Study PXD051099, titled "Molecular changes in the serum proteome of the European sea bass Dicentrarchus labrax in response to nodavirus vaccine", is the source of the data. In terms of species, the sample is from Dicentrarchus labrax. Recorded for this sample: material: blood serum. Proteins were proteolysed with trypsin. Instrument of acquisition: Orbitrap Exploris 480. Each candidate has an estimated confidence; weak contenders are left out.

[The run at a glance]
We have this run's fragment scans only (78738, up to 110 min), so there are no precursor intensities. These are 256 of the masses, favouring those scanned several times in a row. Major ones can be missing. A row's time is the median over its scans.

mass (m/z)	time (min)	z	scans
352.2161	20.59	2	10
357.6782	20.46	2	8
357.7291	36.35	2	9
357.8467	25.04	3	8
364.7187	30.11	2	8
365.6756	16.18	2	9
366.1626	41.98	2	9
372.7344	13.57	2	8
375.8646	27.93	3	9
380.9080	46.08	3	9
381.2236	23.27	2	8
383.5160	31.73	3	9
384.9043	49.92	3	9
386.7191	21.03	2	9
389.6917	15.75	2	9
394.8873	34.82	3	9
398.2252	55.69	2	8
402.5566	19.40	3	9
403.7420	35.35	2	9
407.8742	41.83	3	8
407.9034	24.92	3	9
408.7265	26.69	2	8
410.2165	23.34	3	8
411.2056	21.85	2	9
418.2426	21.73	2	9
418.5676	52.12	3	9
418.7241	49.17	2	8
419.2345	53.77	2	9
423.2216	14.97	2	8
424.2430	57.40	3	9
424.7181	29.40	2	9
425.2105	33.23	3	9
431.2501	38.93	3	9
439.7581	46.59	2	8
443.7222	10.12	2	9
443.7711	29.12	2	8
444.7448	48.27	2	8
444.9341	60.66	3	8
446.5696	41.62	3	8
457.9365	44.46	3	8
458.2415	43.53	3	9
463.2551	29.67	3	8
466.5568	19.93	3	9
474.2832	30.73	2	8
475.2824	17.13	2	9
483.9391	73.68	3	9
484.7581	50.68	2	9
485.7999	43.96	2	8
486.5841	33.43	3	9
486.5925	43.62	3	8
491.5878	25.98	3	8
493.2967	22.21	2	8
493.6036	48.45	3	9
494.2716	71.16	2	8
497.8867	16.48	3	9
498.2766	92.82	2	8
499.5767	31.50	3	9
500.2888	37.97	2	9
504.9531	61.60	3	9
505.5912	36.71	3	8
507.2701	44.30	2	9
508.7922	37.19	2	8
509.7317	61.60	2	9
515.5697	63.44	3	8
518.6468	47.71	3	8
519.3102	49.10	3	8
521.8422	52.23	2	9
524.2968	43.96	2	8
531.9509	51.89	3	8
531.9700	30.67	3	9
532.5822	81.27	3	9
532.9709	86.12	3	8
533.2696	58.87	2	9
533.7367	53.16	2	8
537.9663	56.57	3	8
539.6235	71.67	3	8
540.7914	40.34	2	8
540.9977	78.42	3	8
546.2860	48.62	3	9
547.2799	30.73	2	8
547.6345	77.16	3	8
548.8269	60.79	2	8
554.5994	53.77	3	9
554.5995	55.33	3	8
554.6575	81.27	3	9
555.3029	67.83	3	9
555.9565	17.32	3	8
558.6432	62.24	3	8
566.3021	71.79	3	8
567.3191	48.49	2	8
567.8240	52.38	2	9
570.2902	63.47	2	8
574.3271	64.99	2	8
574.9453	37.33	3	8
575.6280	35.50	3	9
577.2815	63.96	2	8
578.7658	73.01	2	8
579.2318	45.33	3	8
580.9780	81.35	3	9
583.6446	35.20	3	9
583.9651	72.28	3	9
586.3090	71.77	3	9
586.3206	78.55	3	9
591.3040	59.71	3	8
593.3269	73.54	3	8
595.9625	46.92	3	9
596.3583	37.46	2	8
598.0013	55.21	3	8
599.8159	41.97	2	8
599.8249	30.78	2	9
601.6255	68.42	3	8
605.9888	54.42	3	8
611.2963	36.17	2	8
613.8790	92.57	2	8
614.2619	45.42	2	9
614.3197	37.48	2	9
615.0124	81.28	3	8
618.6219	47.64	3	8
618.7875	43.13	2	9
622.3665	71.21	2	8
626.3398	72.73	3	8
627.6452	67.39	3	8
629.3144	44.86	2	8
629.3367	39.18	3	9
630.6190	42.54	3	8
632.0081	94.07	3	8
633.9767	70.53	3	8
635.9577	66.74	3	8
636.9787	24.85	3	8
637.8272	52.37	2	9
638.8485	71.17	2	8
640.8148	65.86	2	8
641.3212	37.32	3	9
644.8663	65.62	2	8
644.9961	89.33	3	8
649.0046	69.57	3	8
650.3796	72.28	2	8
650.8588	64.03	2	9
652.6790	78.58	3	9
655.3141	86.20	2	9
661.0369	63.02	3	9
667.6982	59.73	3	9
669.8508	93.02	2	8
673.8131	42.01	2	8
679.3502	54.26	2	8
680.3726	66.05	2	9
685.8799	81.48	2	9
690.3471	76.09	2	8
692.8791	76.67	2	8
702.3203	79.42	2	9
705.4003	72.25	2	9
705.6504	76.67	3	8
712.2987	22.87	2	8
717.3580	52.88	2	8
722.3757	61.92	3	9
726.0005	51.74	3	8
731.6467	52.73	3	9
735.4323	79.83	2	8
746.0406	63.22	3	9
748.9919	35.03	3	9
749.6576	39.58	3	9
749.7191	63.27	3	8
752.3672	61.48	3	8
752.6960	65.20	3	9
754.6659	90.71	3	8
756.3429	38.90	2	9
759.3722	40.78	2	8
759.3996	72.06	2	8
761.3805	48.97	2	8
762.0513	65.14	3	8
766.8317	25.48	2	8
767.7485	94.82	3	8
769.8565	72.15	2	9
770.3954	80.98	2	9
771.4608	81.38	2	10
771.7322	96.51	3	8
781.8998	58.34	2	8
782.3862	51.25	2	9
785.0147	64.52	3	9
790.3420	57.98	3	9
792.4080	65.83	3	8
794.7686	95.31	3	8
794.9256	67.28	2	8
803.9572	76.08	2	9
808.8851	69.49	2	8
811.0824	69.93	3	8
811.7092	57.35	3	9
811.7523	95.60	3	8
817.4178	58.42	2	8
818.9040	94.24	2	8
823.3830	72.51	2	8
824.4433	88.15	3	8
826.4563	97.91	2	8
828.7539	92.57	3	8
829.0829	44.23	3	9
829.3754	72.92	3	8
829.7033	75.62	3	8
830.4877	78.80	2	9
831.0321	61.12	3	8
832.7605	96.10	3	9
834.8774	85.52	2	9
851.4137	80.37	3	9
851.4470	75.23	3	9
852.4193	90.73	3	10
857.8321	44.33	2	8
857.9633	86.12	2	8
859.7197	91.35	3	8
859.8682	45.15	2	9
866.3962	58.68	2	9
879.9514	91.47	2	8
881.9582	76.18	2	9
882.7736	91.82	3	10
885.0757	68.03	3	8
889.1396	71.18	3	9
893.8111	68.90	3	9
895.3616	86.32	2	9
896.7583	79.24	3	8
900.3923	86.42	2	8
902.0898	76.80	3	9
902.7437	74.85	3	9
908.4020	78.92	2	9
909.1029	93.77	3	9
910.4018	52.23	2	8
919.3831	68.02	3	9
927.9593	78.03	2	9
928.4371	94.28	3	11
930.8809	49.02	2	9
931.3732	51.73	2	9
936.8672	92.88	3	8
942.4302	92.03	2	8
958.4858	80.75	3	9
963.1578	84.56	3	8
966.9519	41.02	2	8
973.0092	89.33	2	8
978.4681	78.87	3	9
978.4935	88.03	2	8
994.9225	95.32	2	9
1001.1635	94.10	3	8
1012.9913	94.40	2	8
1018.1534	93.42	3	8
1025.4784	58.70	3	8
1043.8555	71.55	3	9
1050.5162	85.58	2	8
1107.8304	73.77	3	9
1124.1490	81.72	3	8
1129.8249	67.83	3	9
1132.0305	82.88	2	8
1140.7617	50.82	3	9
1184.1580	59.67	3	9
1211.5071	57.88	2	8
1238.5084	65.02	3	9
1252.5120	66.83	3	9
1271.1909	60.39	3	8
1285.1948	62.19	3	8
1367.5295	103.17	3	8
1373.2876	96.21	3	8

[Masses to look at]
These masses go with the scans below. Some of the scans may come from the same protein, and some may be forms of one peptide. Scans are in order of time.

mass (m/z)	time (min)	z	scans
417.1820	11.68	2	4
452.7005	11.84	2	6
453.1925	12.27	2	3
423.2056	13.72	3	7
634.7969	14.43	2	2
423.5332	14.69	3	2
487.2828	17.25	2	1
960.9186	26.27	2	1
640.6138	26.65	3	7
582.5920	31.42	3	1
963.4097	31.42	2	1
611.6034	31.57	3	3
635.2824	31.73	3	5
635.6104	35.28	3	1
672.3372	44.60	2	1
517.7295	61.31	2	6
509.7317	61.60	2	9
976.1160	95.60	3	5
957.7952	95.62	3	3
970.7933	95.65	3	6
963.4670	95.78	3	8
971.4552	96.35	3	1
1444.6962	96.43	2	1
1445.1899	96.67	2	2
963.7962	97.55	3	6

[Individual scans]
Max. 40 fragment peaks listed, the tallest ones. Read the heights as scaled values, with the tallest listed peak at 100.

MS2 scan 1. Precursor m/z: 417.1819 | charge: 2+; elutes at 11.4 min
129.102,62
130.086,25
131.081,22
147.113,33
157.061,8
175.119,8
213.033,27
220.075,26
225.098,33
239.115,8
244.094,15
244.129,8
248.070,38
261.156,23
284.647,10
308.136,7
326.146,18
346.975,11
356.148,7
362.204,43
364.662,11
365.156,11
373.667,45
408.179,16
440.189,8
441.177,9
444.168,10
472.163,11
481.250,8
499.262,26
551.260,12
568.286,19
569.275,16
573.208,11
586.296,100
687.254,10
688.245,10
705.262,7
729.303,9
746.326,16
Explained peaks: y1 at 147.113 | y2 at 261.156 | y3 at 362.204 | y4 at 499.262 | y5 at 586.296 | y6 at 746.326 | y6++ at 373.667 | b2 at 248.070 | b4 at 472.163 | b5 at 573.208 | b6 at 687.254 | y1-H2O at 129.102 | y1-NH3 at 130.086 | y2-NH3 at 244.129 | y4-H2O at 481.250 | y5-H2O at 568.286 | y5-NH3 at 569.275 | y5-H2O++ at 284.647 | y6-NH3 at 729.303 | y6-H2O++ at 364.662 | y6-NH3++ at 365.156 | a2 at 220.075 | a4 at 444.168 | precursor-H2O++ at 408.179 | internal-SH at 225.098 | internal-HT at 239.115 | internal-SHT-H2O at 308.136 | internal-SHT at 326.146 | internal-SHTN at 440.189
Matches:
  SC(cam)SHTNK, 99%
Source protein: Fucose binding lectin (B5AXH0)

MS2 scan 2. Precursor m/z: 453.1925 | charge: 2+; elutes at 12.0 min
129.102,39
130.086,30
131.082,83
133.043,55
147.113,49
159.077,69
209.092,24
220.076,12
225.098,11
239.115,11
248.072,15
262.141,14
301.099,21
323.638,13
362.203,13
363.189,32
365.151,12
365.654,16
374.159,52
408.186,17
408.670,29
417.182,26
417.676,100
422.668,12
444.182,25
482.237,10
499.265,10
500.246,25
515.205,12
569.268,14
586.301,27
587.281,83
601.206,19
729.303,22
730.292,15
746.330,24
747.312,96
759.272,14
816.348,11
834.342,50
Explained peaks: y1 at 147.113 | y2 at 262.141 | y3 at 363.189 | y4 at 500.246 | y5 at 587.281 | y6 at 747.312 | y6++ at 374.159 | y7 at 834.342 | y7++ at 417.676 | b2 at 159.077 | b7 at 759.272 | y1-H2O at 129.102 | y1-NH3 at 130.086 | y4-H2O at 482.237 | y5-H2O at 569.268 | y6-H2O at 729.303 | y6-NH3 at 730.292 | y6-H2O++ at 365.151 | y7-H2O++ at 408.670 | b3-H2O at 301.099 | a2 at 131.082 | internal-SC(cam)-CO at 220.076 | internal-SH at 225.098 | internal-HT at 239.115 | internal-SC(cam) at 248.072 | immonium C(cam) at 133.043
Matches:
  ASC(cam)SHTN(deam)K, 99%
Source protein: Fucose binding lectin (B5AXH0)

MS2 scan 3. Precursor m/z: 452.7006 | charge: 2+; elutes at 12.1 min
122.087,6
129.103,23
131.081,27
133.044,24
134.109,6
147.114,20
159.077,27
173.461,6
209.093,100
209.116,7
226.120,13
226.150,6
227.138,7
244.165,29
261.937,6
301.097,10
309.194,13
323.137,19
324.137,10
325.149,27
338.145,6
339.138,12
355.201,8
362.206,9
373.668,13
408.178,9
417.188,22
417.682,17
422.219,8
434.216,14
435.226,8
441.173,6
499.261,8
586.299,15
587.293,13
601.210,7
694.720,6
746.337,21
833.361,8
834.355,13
Against scan 2, this peptide measures about 0.98 Da lighter. Recurring here: scan 2's b2 and y1. Moved by the same mass, divided by the ion's charge: scan 2's y3 to 362.206, y4 to 499.261, y5 to 586.299, y6 to 746.337, y6++ to 373.668.
Explained peaks: y1 at 147.114 | y3 at 362.206 | y4 at 499.261 | y5 at 586.299 | y6 at 746.337 | y6++ at 373.668 | y7 at 833.361 | y7++ at 417.188 | b2 at 159.077 | y1-H2O at 129.103 | y7-H2O++ at 408.178 | b3-H2O at 301.097 | a2 at 131.081 | immonium C(cam) at 133.044
Matches:
  ASC(cam)SHTNK, 99%
Source protein: Fucose binding lectin (B5AXH0)

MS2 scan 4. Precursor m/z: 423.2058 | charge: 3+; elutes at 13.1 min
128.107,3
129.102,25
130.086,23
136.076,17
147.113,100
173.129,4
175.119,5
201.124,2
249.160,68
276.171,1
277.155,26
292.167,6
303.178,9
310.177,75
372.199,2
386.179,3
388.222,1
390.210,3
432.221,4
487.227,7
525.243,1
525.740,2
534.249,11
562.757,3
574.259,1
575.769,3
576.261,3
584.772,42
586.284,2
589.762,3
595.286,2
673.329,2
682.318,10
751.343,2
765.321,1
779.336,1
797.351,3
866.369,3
Explained peaks: y1 at 175.119 | y2 at 303.178 | y3 at 432.221 | y4 at 595.286 | y5 at 682.318 | y6 at 797.351 | y8++ at 534.249 | y9++ at 584.772 | b2 at 201.124 | b6 at 673.329 | y6-H2O at 779.336 | y8-H2O++ at 525.243 | y8-NH3++ at 525.740 | y9-H2O++ at 575.769 | y9-NH3++ at 576.261 | a2 at 173.129 | internal-TNR at 372.199 | internal-NRD at 386.179 | internal-TNRD at 487.227 | immonium Y at 136.076
Matches:
  VTNRDSYEQR, 99%
Source protein: Fucose binding lectin (B5AXH0)

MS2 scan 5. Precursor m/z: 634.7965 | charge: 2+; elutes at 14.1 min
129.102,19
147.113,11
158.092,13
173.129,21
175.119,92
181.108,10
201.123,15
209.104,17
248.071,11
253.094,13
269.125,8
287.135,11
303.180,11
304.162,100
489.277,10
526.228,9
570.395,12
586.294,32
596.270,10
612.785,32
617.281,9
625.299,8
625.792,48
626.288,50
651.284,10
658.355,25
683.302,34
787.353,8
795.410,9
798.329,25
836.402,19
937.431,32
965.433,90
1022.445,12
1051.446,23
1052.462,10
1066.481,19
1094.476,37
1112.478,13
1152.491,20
Against scan 4, this peptide measures about 0.98 Da heavier. Shared peaks include scan 4's b2 and y1. Moved by the same mass: scan 4's y2 to 304.162, y4 to 596.270, y5 to 683.302, y6 to 798.329.
Explained peaks: y1 at 175.119 | y2 at 304.162 | y4 at 596.270 | y5 at 683.302 | y6 at 798.329 | b2 at 201.123 | b5 at 586.294 | b7 at 836.402 | b8 at 965.433 | b9 at 1094.476 | y1-NH3 at 158.092 | y2-NH3 at 287.135 | y8-NH3 at 1051.446 | y8-NH3++ at 526.228 | y9-NH3 at 1152.491 | a2 at 173.129 | a9 at 1066.481 | precursor-H2O++ at 625.792 | precursor-NH3++ at 626.288
Matches:
  VTNRDSYEQ(deam)R, 99%
Source protein: Fucose binding lectin (B5AXH0)

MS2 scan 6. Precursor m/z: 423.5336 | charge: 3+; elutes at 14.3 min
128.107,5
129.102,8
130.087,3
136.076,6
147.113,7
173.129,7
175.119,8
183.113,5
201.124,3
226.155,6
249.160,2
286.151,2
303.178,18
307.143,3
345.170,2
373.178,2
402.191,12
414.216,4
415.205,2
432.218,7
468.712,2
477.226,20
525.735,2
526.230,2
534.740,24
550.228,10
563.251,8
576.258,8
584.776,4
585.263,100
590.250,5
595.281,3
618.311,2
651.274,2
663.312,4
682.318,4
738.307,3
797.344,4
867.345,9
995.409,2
Compared with scan 4, the neutral mass is about 0.98 Da heavier. Recurring here: scan 4's b2, y1, y2, y3, y4, y5 and y6. Moved by the same mass, divided by the ion's charge: that scan's y8++ to 534.740, y9++ to 585.263.
Explained peaks: y1 at 175.119 | y2 at 303.178 | y3 at 432.218 | y4 at 595.281 | y5 at 682.318 | y6 at 797.344 | y7++ at 477.226 | y8++ at 534.740 | y9++ at 585.263 | b2 at 201.124 | y2-NH3 at 286.151 | y7-NH3++ at 468.712 | y8-H2O++ at 525.735 | y8-NH3++ at 526.230 | y9-H2O++ at 576.258 | b2-H2O at 183.113 | a2 at 173.129 | immonium Y at 136.076
Matches:
  VTN(deam)RDSYEQR, 99%
Source protein: Fucose binding lectin (B5AXH0)

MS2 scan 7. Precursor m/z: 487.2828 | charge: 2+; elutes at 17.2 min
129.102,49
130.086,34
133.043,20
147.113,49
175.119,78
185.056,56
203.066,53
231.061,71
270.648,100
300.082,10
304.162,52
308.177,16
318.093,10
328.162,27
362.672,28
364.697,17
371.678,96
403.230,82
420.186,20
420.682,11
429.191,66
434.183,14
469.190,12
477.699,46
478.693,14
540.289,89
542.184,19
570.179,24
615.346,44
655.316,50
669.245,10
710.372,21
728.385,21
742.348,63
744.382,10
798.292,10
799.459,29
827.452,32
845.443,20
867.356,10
Explained peaks: y1 at 147.113 | b6 at 728.385 | b6++ at 364.697 | b7 at 827.452 | y1-H2O at 129.102 | y1-NH3 at 130.086 | b6-H2O at 710.372 | a7 at 799.459
Matches:
  THRVFSVK, 90%
Source protein: Fucose binding lectin (B5AXH0)

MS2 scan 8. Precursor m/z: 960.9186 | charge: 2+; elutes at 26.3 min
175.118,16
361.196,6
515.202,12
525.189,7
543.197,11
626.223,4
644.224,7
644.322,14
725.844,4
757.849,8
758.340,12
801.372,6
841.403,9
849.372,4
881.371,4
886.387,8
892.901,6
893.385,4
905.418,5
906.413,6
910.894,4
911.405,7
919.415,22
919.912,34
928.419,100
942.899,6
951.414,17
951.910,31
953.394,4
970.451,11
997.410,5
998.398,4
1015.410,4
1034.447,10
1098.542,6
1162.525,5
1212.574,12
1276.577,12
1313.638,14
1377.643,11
Explained peaks: y1 at 175.118 | y2 at 361.196 | y4 at 644.322 | y6 at 905.418 | y7 at 1034.447 | y8 at 1162.525 | y9 at 1276.577 | y10 at 1377.643 | y11++ at 757.849 | y12++ at 801.372 | y13++ at 881.371 | b5 at 543.197 | b8 at 886.387 | b9 at 1015.410 | y6-CH4SO at 841.403 | y7-CH4SO at 970.451 | y8-CH4SO at 1098.542 | y10-CH4SO at 1313.638 | b5-H2O at 525.189 | b6-H2O at 626.223 | b9-H2O at 997.410 | b9-NH3 at 998.398 | a5 at 515.202 | precursor-CH4SO++ at 928.419 | precursor-H2O++ at 951.414 | precursor-NH3++ at 951.910
Matches:
  ASC(cam)SHTNKEM(ox)NPWWR picked at isotope +1, 95%
Source protein: Fucose binding lectin (B5AXH0)

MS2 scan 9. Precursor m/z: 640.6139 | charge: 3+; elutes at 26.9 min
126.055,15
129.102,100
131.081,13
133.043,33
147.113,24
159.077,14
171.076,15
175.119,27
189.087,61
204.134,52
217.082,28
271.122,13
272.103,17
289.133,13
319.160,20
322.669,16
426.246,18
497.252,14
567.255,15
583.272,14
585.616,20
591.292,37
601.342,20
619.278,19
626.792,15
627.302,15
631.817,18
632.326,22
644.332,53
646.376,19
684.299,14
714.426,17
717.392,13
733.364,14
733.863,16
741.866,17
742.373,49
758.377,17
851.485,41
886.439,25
Explained peaks: y1 at 175.119 | y4 at 644.332 | y4++ at 322.669 | y5 at 758.377 | b2 at 159.077 | b5++ at 272.103 | y4-NH3 at 627.302 | a2 at 131.081 | precursor-CH4SO+++ at 619.278 | immonium C(cam) at 133.043
Matches:
  ASC(cam)SHTNKEM(ox)NPWWR, 90%
Source protein: Fucose binding lectin (B5AXH0)

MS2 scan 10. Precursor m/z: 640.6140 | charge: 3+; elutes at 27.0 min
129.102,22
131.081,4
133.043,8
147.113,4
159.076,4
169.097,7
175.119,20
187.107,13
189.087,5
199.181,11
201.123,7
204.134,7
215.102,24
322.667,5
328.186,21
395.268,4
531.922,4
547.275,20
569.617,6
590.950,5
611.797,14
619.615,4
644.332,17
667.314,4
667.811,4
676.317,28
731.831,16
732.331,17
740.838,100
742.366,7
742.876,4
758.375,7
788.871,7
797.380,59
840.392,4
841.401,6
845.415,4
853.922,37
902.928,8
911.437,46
The same precursor as scan 9 and at about the same time. Shared peaks include that scan's b2, y1, y4, y4++ and y5.
Explained peaks: y1 at 175.119 | y3 at 547.275 | y4 at 644.332 | y4++ at 322.667 | y5 at 758.375 | b2 at 159.076 | a2 at 131.081 | immonium C(cam) at 133.043
Matches:
  ASC(cam)SHTNKEM(ox)NPWWR, 90%
Source protein: Fucose binding lectin (B5AXH0)

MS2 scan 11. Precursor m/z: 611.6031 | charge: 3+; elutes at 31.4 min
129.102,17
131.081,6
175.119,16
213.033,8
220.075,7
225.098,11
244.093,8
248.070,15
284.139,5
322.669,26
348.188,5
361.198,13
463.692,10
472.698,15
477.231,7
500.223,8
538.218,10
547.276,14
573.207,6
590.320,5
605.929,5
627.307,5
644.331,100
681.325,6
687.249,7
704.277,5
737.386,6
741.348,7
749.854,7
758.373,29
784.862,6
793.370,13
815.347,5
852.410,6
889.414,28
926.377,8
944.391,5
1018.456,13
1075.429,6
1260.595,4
Relative to scan 1, the neutral mass is about 999.44 Da heavier. Recurring here: scan 1's b2, b5 and b6. Shifted by that mass: scan 1's y2 to 1260.595 (y9 here).
Explained peaks: y1 at 175.119 | y2 at 361.198 | y3 at 547.276 | y4 at 644.331 | y4++ at 322.669 | y5 at 758.373 | y6 at 889.414 | y7 at 1018.456 | y9 at 1260.595 | y10++ at 681.325 | y11++ at 749.854 | y12++ at 793.370 | b2 at 248.070 | b5 at 573.207 | b6 at 687.249 | b7 at 815.347 | b8 at 944.391 | b8++ at 472.698 | b9 at 1075.429 | b9++ at 538.218 | y4-NH3 at 627.307 | y5-NH3 at 741.348 | y12-NH3++ at 784.862 | b8-H2O at 926.377 | b8-H2O++ at 463.692 | a2 at 220.075 | precursor-NH3+++ at 605.929 | internal-SH at 225.098 | internal-PW at 284.139
Matches:
  SC(cam)SHTNKEMNPWWR, 99%
Source protein: Fucose binding lectin (B5AXH0)

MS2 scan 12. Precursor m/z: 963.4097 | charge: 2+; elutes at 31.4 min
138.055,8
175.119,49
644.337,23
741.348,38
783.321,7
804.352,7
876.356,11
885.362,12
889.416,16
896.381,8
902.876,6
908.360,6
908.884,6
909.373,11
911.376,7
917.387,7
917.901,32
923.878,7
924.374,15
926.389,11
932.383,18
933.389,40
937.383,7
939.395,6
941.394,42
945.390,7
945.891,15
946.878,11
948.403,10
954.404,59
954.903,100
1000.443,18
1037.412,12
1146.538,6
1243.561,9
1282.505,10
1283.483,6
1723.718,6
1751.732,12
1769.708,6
Explained peaks: none
Matches: no reliable match

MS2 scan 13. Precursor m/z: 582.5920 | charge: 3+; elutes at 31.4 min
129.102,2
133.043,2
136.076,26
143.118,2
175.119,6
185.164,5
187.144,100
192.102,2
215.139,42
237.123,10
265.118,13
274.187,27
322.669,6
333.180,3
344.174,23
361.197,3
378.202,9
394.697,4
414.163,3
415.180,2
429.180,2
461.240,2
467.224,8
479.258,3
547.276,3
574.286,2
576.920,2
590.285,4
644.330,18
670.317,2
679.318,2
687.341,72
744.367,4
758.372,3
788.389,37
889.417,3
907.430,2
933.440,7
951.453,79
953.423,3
Compared with scan 11, the neutral mass is about 87.03 Da lighter. Recurring here: that scan's y1, y2, y3, y4, y4++, y5 and y6. Shifted by that mass, divided by the ion's charge: that scan's b8++ to 429.180 (b7++ here).
Explained peaks: y1 at 175.119 | y2 at 361.197 | y3 at 547.276 | y4 at 644.330 | y4++ at 322.669 | y5 at 758.372 | y6 at 889.417 | b7++ at 429.180 | y2-NH3 at 344.174 | a1 at 133.043 | precursor-NH3+++ at 576.920
Matches:
  C(cam)SHTNKEMNPWWR, 90%
Source protein: Fucose binding lectin (B5AXH0)

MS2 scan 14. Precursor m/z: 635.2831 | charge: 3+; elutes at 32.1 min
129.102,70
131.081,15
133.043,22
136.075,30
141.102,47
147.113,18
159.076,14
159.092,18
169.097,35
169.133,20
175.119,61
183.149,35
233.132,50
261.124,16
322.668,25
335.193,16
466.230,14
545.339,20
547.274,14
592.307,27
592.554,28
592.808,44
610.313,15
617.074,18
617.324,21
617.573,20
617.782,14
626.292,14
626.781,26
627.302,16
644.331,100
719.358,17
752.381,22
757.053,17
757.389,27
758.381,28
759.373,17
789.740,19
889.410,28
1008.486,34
Compared with scan 9, this peptide measures about 15.99 Da lighter. The peaks in common include scan 9's b2, y1, y4, y4++ and y5.
Explained peaks: y1 at 175.119 | y3 at 547.274 | y4 at 644.331 | y4++ at 322.668 | y5 at 758.381 | y6 at 889.410 | b2 at 159.076 | y4-NH3 at 627.302 | a2 at 131.081 | immonium C(cam) at 133.043 | immonium W at 159.092
Matches:
  ASC(cam)SHTNKEMNPWWR, 90%
Source protein: Fucose binding lectin (B5AXH0)

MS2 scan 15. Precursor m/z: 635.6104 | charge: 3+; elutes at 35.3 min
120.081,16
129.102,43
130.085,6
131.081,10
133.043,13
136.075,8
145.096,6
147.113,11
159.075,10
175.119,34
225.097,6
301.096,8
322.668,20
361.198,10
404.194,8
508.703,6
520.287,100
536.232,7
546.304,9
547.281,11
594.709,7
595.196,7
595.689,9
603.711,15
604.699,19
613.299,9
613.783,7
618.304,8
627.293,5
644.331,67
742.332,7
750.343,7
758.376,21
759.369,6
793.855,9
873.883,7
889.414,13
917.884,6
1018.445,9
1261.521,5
Against scan 14, the neutral mass is about 0.98 Da heavier. The peaks in common include scan 14's b2, y1, y3, y4, y4++, y5 and y6.
Explained peaks: y1 at 175.119 | y2 at 361.198 | y3 at 547.281 | y4 at 644.331 | y4++ at 322.668 | y5 at 758.376 | y6 at 889.414 | y7 at 1018.445 | y11++ at 750.343 | y12++ at 793.855 | y13++ at 873.883 | b2 at 159.075 | b9++ at 508.703 | y4-NH3 at 627.293 | b3-H2O at 301.096 | a2 at 131.081 | internal-SH at 225.097 | immonium C(cam) at 133.043
Matches:
  ASC(cam)SHTN(deam)KEMNPWWR, 90%
Source protein: Fucose binding lectin (B5AXH0)

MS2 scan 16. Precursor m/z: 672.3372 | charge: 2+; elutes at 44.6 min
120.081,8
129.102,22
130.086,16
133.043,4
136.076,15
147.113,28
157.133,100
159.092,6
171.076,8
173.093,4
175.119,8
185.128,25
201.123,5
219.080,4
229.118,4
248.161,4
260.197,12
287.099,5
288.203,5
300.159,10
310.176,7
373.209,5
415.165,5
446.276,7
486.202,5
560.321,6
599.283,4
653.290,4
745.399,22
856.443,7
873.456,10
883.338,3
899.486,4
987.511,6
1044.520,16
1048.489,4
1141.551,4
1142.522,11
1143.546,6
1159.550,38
Explained peaks: y1 at 147.113 | y2 at 260.197 | y3 at 446.276 | y4 at 560.321 | y6 at 745.399 | y6++ at 373.209 | y7 at 873.456 | y8 at 987.511 | y9 at 1044.520 | y10 at 1159.550 | b2 at 185.128 | b3 at 300.159 | b6 at 599.283 | y1-H2O at 129.102 | y1-NH3 at 130.086 | y7-NH3 at 856.443 | y10-H2O at 1141.551 | y10-NH3 at 1142.522 | b7-NH3 at 653.290 | a2 at 157.133 | internal-ID-CO at 201.123 | internal-ID at 229.118 | internal-DGN at 287.099 | immonium W at 159.092
Matches:
  AIDGNQANNWIK, 99%
Source protein: Fucose binding lectin (B5AXH0)

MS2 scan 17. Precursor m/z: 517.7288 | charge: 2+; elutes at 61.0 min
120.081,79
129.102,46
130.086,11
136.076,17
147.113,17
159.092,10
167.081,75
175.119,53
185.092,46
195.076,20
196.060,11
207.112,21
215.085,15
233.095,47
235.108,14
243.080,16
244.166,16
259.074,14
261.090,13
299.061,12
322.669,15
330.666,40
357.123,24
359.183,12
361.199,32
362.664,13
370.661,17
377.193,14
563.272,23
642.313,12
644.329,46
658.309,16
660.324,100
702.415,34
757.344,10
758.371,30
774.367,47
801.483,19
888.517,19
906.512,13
Explained peaks: y1 at 175.119 | y2 at 377.193 | y3 at 563.272 | y4 at 660.324 | y4++ at 330.666 | y5 at 774.367 | b2 at 261.090 | y2-H2O at 359.183 | y4-H2O at 642.313 | y5-NH3 at 757.344 | b2-H2O at 243.080 | b3-H2O at 357.123 | a2 at 233.095 | immonium W at 159.092
Matches:
  EMNPWW(ox)R, 55%
  EMNPW(ox)WR, 45%
The doubt is over which residue is modified.
Source protein: Fucose binding lectin (B5AXH0)

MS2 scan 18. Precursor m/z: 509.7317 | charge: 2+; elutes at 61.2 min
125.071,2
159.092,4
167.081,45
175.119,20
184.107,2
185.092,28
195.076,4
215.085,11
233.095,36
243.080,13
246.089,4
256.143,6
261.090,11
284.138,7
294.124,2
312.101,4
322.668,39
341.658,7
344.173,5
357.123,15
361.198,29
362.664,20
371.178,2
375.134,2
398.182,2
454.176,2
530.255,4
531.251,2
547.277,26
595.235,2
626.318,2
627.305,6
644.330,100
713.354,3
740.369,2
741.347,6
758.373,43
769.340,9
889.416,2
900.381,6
Relative to scan 13, the neutral mass is about 727.31 Da lighter. Recurring here: that scan's y1, y2, y3, y4, y4++, y5 and y6.
Explained peaks: y1 at 175.119 | y2 at 361.198 | y3 at 547.277 | y4 at 644.330 | y4++ at 322.668 | y5 at 758.373 | y6 at 889.416 | b2 at 261.090 | b3 at 375.134 | y2-NH3 at 344.173 | y3-NH3 at 530.255 | y4-H2O at 626.318 | y4-NH3 at 627.305 | y5-NH3 at 741.347 | y5-NH3++ at 371.178 | b2-H2O at 243.080 | b3-H2O at 357.123 | b4-H2O at 454.176 | a2 at 233.095 | internal-MN at 246.089 | internal-PW-CO at 256.143 | internal-PW at 284.138 | internal-NPW at 398.182 | immonium W at 159.092
Matches:
  EMNPWWR, 99%
Source protein: Fucose binding lectin (B5AXH0)

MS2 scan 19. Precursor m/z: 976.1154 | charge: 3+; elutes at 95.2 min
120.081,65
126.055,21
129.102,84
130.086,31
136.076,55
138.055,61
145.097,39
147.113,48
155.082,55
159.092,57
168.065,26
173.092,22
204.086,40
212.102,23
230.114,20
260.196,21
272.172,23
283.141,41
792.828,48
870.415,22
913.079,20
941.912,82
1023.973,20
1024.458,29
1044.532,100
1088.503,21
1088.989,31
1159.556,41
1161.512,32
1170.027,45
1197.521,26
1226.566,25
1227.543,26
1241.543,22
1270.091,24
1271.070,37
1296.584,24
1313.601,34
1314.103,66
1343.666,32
Explained peaks: none
Matches: unknown

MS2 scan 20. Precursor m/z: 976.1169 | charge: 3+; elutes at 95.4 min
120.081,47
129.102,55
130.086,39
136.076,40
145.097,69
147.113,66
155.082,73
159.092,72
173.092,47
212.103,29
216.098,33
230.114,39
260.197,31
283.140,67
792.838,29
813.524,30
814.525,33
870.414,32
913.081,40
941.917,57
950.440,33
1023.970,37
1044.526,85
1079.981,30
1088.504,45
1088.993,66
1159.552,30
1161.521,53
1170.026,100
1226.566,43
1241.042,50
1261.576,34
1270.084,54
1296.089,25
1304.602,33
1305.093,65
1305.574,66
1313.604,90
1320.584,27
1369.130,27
Explained peaks: y1 at 147.113 | y2 at 260.197 | y9 at 1044.526 | y17++ at 950.440 | y18++ at 1023.970 | y19++ at 1088.504 | y20++ at 1170.026 | y21++ at 1226.566 | y22++ at 1270.084 | y23++ at 1313.604 | b2 at 173.092 | y1-H2O at 129.102 | y1-NH3 at 130.086 | y19-NH3++ at 1079.981 | y20-NH3++ at 1161.521 | y22-NH3++ at 1261.576 | y23-H2O++ at 1304.602 | y23-NH3++ at 1305.093 | b2-H2O at 155.082 | b3-H2O at 283.140 | a2 at 145.097 | internal-TQ-H2O at 212.103 | internal-QS at 216.098 | internal-TQ at 230.114 | immonium F at 120.081 | immonium Y at 136.076 | immonium W at 159.092
Matches:
  ATQSSLYEFGIAYNAIDGNQANNWIK + a potassium ion in place of a proton (+37.956 Da) (site open), 40%
  another sequence or form, 60%
Source protein: Fucose binding lectin (B5AXH0), if the peptide is right

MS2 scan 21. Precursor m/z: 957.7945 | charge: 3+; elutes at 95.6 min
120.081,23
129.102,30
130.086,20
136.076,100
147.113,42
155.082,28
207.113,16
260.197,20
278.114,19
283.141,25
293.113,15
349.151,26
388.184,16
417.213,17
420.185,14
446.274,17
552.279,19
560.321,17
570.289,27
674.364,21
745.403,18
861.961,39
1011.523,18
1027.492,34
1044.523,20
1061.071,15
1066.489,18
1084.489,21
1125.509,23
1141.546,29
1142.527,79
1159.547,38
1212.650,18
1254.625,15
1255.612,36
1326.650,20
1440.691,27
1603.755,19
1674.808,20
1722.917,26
Explained peaks: none
Matches: unidentified

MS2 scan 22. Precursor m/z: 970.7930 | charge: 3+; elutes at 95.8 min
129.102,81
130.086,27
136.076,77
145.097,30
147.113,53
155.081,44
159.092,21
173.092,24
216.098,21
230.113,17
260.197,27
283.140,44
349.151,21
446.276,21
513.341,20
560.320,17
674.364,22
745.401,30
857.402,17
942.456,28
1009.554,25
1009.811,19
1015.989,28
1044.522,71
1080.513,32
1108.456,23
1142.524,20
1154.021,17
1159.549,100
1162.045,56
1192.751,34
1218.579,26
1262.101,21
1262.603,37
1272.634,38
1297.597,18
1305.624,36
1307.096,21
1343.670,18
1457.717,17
Explained peaks: none
Matches: no reliable match

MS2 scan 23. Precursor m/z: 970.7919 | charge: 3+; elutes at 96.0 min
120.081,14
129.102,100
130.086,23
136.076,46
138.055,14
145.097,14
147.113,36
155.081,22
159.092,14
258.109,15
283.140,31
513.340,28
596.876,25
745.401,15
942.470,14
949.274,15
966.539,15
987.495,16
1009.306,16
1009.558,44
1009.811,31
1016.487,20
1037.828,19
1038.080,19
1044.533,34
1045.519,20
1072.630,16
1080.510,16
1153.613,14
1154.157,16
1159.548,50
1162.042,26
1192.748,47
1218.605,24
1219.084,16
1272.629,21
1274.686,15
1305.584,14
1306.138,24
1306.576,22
Explained peaks: none
Matches: no confident match

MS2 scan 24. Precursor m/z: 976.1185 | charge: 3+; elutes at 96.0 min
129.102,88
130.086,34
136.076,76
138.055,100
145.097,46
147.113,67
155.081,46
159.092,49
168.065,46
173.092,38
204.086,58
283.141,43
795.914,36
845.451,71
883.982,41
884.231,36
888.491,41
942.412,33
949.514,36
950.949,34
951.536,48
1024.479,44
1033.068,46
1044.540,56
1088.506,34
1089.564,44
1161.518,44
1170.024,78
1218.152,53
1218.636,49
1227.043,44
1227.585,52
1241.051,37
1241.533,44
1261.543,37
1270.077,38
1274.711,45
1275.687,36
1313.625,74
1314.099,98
Explained peaks: y1 at 147.113 | y9 at 1044.540 | y19++ at 1088.506 | y20++ at 1170.024 | y22++ at 1270.077 | y23++ at 1313.625 | b2 at 173.092 | y1-H2O at 129.102 | y1-NH3 at 130.086 | y20-NH3++ at 1161.518 | b2-H2O at 155.081 | b3-H2O at 283.141 | a2 at 145.097 | immonium Y at 136.076 | immonium W at 159.092
Matches:
  ATQSSLYEFGIAYNAIDGNQANNWIK + a potassium ion in place of a proton (+37.956 Da) (site open), 40%
  another sequence or form, 60%
Source protein: Fucose binding lectin (B5AXH0), if the peptide is right

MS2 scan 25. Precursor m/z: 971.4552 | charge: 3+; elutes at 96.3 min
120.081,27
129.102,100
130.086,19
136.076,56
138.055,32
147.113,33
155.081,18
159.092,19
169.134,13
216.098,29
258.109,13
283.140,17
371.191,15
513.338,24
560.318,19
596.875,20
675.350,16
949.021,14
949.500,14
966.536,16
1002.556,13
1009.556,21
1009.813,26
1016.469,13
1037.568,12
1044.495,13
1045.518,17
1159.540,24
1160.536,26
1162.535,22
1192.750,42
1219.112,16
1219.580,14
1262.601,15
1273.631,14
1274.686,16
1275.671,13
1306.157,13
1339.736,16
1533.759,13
Explained peaks: y1 at 147.113 | y4 at 560.318 | y10 at 1159.540 | y21++ at 1219.580 | y1-H2O at 129.102 | y1-NH3 at 130.086 | b2-H2O at 155.081 | b3-H2O at 283.140 | immonium F at 120.081 | immonium Y at 136.076 | immonium W at 159.092 | y10 iso1 at 1160.536
Matches:
  ATQSSLYEFGIAYNAIDGNQANNWIK, carrying an aluminium ion in place of three protons (+23.958 Da) at an undetermined site, 40%
  another sequence or form, 60%
Source protein: Fucose binding lectin (B5AXH0), if the peptide is right

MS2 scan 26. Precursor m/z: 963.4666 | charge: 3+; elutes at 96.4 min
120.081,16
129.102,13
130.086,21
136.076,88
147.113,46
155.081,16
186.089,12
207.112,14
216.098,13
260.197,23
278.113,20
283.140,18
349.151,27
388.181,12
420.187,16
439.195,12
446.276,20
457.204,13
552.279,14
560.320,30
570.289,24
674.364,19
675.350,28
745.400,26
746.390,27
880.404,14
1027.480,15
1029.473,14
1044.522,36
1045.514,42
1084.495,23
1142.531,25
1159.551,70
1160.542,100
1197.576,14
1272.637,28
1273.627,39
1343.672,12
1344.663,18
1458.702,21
Compared with scan 16, this peptide measures about 1544.72 Da heavier. The peaks in common include that scan's y1, y2, y3, y4, y6, y9 and y10.
Explained peaks: y1 at 147.113 | y2 at 260.197 | y3 at 446.276 | y4 at 560.320 | y5 at 674.364 | y6 at 745.400 | y9 at 1044.522 | y10 at 1159.551 | y11 at 1272.637 | y12 at 1343.672 | b4 at 388.181 | b8 at 880.404 | b9 at 1027.480 | b10 at 1084.495 | b11 at 1197.576 | y1-H2O at 129.102 | y1-NH3 at 130.086 | y10-NH3 at 1142.531 | b2-H2O at 155.081 | b3-H2O at 283.140 | b5-H2O at 457.204 | b6-H2O at 570.289 | internal-NA at 186.089 | internal-QS at 216.098 | internal-YN at 278.113 | internal-AYN at 349.151 | internal-AYNA at 420.187 | immonium F at 120.081 | immonium Y at 136.076
Matches:
  ATQSSLYEFGIAYNAIDGNQANNWIK, 99%
Source protein: Fucose binding lectin (B5AXH0)

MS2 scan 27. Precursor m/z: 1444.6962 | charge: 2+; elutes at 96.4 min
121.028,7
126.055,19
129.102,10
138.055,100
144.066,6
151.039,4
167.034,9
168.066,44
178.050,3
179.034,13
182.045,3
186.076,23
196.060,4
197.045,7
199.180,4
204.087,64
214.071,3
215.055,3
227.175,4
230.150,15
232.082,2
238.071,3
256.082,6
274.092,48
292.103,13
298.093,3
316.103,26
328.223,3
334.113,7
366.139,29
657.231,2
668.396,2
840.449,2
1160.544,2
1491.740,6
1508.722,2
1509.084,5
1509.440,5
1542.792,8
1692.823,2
Explained peaks: y1-H2O at 129.102
Matches:
  ATQSSLYEFGIAYNAIDGNQANNWIK, 45%
  KTTSSSSSSSHSRPSHSSSSVSSSRHAR, 10%
  another sequence or form, 45%
The fragments do not clearly separate these candidates.
Source protein: Fucose binding lectin (B5AXH0), if the peptide is right

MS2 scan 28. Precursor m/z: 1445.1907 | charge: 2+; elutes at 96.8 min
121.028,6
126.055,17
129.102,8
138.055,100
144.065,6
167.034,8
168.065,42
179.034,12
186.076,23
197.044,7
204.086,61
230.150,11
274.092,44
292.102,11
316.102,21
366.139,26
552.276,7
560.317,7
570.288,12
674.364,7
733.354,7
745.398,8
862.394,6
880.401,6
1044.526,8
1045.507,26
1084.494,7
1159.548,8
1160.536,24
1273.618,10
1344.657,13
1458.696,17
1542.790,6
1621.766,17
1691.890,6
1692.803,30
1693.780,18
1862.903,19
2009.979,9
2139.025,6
Relative to scan 26, this peptide measures about 0.99 Da heavier. Shared peaks include that scan's b8, b10, y4, y5 and y6. Moved by the same mass: scan 26's y9 to 1045.507, y10 to 1160.536, y11 to 1273.618, y12 to 1344.657.
Explained peaks: y4 at 560.317 | y5 at 674.364 | y6 at 745.398 | y9 at 1045.507 | y10 at 1160.536 | y11 at 1273.618 | y12 at 1344.657 | y13 at 1458.696 | y14 at 1621.766 | y15 at 1692.803 | y17 at 1862.903 | y18 at 2009.979 | y19 at 2139.025 | b8 at 880.401 | b10 at 1084.494 | y1-H2O at 129.102 | b6-H2O at 570.288 | b7-H2O at 733.354 | b8-H2O at 862.394
Matches:
  ATQSSLYEFGIAYNAIDGN(deam)QANNWIK, 55%
  ATQSSLYEFGIAYNAIDGNQ(deam)ANNWIK, 40%
The doubt is over which residue is modified.
Source protein: Fucose binding lectin (B5AXH0)

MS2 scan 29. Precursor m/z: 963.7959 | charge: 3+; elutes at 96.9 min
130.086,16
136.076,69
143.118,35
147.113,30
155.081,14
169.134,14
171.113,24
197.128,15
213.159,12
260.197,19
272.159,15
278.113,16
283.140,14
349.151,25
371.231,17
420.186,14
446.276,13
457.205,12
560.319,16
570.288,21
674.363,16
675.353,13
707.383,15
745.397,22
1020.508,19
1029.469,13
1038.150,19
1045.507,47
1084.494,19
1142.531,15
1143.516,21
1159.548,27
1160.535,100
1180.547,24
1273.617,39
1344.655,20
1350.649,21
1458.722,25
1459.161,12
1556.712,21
Compared with scan 26, the neutral mass is about 0.99 Da heavier. Recurring here: scan 26's b10, y1, y2, y3, y4, y5 and y6. Shifted by that mass: that scan's y9 to 1045.507, y10 to 1160.535, y11 to 1273.617, y12 to 1344.655.
Explained peaks: y1 at 147.113 | y2 at 260.197 | y3 at 446.276 | y4 at 560.319 | y5 at 674.363 | y6 at 745.397 | y9 at 1045.507 | y10 at 1160.535 | y11 at 1273.617 | y12 at 1344.655 | b10 at 1084.494 | y1-NH3 at 130.086 | y10-H2O at 1142.531 | y10-NH3 at 1143.516 | b2-H2O at 155.081 | b3-H2O at 283.140 | b5-H2O at 457.205 | b6-H2O at 570.288 | b11-NH3 at 1180.547 | internal-GI-CO at 143.118 | internal-GI at 171.113 | internal-YN at 278.113 | internal-AYN at 349.151 | internal-AYNA at 420.186 | immonium Y at 136.076
Matches:
  ATQSSLYEFGIAYNAIDGN(deam)QANNWIK, 55%
  ATQSSLYEFGIAYNAIDGNQ(deam)ANNWIK, 35%
The doubt is over which residue is modified.
Source protein: Fucose binding lectin (B5AXH0)

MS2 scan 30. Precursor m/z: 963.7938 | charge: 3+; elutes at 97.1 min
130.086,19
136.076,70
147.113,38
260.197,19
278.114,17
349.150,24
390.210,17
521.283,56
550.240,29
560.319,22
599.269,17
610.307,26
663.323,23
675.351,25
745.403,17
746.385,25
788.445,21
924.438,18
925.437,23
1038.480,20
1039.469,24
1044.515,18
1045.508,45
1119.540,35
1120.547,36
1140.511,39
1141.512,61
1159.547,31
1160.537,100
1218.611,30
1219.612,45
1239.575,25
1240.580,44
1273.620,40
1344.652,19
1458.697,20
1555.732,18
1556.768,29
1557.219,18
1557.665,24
Relative to scan 26, this peptide measures about 0.98 Da heavier. The peaks in common include that scan's y1, y2 and y4. Shifted by that mass: that scan's y5 to 675.351, y6 to 746.385, y9 to 1045.508, y10 to 1160.537, y11 to 1273.620.
Explained peaks: y1 at 147.113 | y2 at 260.197 | y4 at 560.319 | y5 at 675.351 | y6 at 746.385 | y9 at 1045.508 | y10 at 1160.537 | y11 at 1273.620 | y12 at 1344.652 | y13 at 1458.697 | y1-NH3 at 130.086 | internal-AYN at 349.150 | immonium Y at 136.076
Matches:
  ATQSSLYEFGIAYNAIDGNQAN(deam)NWIK, 80%
  another sequence or form, 20%
Source protein: Fucose binding lectin (B5AXH0), if the peptide is right

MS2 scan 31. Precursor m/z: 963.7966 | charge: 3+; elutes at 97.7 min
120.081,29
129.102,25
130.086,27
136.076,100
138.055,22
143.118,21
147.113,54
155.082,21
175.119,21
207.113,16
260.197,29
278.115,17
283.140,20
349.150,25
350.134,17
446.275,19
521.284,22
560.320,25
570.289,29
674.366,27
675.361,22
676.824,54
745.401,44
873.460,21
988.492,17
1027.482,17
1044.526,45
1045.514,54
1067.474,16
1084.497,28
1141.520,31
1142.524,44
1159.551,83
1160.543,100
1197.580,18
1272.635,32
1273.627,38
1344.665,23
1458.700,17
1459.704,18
Relative to scan 26, the neutral mass is about 0.99 Da heavier. The peaks in common include that scan's b10, b11, y1, y2, y3, y4, y5 and y6. Shifted by that mass: that scan's y9 to 1045.514, y10 to 1160.543, y11 to 1273.627, y12 to 1344.665.
Explained peaks: y1 at 147.113 | y2 at 260.197 | y3 at 446.275 | y4 at 560.320 | y5 at 674.366 | y6 at 745.401 | y7 at 873.460 | y8 at 988.492 | y9 at 1045.514 | y10 at 1160.543 | y11 at 1273.627 | y12 at 1344.665 | y13 at 1458.700 | b9 at 1027.482 | b10 at 1084.497 | b11 at 1197.580 | y1-H2O at 129.102 | y1-NH3 at 130.086 | y10-H2O at 1142.524 | b2-H2O at 155.082 | b3-H2O at 283.140 | b6-H2O at 570.289 | b10-NH3 at 1067.474 | internal-YN at 278.115 | internal-AYN at 349.150 | immonium F at 120.081 | immonium Y at 136.076 | y13 iso1 at 1459.704
Matches:
  ATQSSLYEFGIAYNAIDGN(deam)QANNWIK, 85%
  ATQSSLYEFGIAYN(deam)AIDGNQANNWIK, 5%
The doubt is over which residue is modified.
Source protein: Fucose binding lectin (B5AXH0)

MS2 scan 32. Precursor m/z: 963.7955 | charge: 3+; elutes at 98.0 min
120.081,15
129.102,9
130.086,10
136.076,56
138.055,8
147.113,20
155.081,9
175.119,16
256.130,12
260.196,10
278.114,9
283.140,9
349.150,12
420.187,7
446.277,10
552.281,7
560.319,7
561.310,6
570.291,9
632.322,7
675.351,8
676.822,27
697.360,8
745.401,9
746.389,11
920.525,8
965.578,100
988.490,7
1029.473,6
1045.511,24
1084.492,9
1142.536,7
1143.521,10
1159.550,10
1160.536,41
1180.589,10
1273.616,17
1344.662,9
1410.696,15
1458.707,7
The same precursor as scan 31 and at about the same time. A modification may sit on another residue here, which would move the fragments between the two sites. Shared peaks include that scan's y3, y4, y8, y9, y10, y11, y12 and y13.
Explained peaks: y1 at 147.113 | y2 at 260.196 | y3 at 446.277 | y4 at 560.319 | y5 at 675.351 | y6 at 746.389 | y8 at 988.490 | y9 at 1045.511 | y10 at 1160.536 | y11 at 1273.616 | y12 at 1344.662 | y13 at 1458.707 | b10 at 1084.492 | y1-H2O at 129.102 | y1-NH3 at 130.086 | y10-H2O at 1142.536 | y10-NH3 at 1143.521 | b2-H2O at 155.081 | b3-H2O at 283.140 | b6-H2O at 570.291 | internal-YN at 278.114 | internal-AYN at 349.150 | internal-AYNA at 420.187 | immonium F at 120.081 | immonium Y at 136.076
Matches:
  ATQSSLYEFGIAYNAIDGNQAN(deam)NWIK, 60%
  ATQSSLYEFGIAYNAIDGNQANN(deam)WIK, 30%
  ATQSSLYEFGIAYNAIDGN(deam)QANNWIK, 5%
The doubt is over which residue is modified.
Source protein: Fucose binding lectin (B5AXH0)

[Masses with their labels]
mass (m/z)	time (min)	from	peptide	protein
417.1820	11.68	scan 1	SC(cam)SHTNK	Fucose binding lectin (B5AXH0)
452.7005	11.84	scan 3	ASC(cam)SHTNK	Fucose binding lectin (B5AXH0)
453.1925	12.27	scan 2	ASC(cam)SHTN(deam)K	Fucose binding lectin (B5AXH0)
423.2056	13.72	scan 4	VTNRDSYEQR	Fucose binding lectin (B5AXH0)
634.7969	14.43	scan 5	VTNRDSYEQ(deam)R	Fucose binding lectin (B5AXH0)
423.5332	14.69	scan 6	VTN(deam)RDSYEQR	Fucose binding lectin (B5AXH0)
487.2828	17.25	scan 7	THRVFSVK	Fucose binding lectin (B5AXH0)
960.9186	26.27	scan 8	ASC(cam)SHTNKEM(ox)NPWWR picked at isotope +1	Fucose binding lectin (B5AXH0)
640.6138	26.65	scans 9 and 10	ASC(cam)SHTNKEM(ox)NPWWR	Fucose binding lectin (B5AXH0)
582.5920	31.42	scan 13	C(cam)SHTNKEMNPWWR	Fucose binding lectin (B5AXH0)
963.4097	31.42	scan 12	unlabelled	-
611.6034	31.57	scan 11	SC(cam)SHTNKEMNPWWR	Fucose binding lectin (B5AXH0)
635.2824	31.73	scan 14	ASC(cam)SHTNKEMNPWWR	Fucose binding lectin (B5AXH0)
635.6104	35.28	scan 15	ASC(cam)SHTN(deam)KEMNPWWR	Fucose binding lectin (B5AXH0)
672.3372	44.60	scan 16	AIDGNQANNWIK	Fucose binding lectin (B5AXH0)
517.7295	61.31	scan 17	EMNPWW(ox)R (site uncertain)	Fucose binding lectin (B5AXH0)
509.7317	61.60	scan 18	EMNPWWR	Fucose binding lectin (B5AXH0)
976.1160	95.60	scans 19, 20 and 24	ATQSSLYEFGIAYNAIDGNQANNWIK plus a potassium ion in place of a proton (+37.956 Da), site not determined (only a guess)	Fucose binding lectin (B5AXH0), if the peptide is right
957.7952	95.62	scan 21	unlabelled	-
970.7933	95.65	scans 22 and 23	unlabelled	-
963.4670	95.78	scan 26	ATQSSLYEFGIAYNAIDGNQANNWIK	Fucose binding lectin (B5AXH0)
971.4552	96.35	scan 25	ATQSSLYEFGIAYNAIDGNQANNWIK with an aluminium ion in place of three protons (+23.958 Da); the site is not settled (only a guess)	Fucose binding lectin (B5AXH0), if the peptide is right
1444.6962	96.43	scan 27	ATQSSLYEFGIAYNAIDGNQANNWIK (only a guess)	Fucose binding lectin (B5AXH0), if the peptide is right
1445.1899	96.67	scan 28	ATQSSLYEFGIAYNAIDGN(deam)QANNWIK (site uncertain)	Fucose binding lectin (B5AXH0)
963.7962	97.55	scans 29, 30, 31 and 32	ATQSSLYEFGIAYNAIDGN(deam)QANNWIK (site uncertain)	Fucose binding lectin (B5AXH0)

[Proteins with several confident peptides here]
- Scans 1, 2, 3, 4, 5, 6, 7, 8, 9, 10, 11, 13, 14, 15, 16, 17, 18, 26, 28, 29, 31 and 32: 10 peptides of Fucose binding lectin (B5AXH0). These scans cover residues 178-218 and 224-241 of its 311 residues. Scans 20, 24, 25, 27 and 30 may belong here too.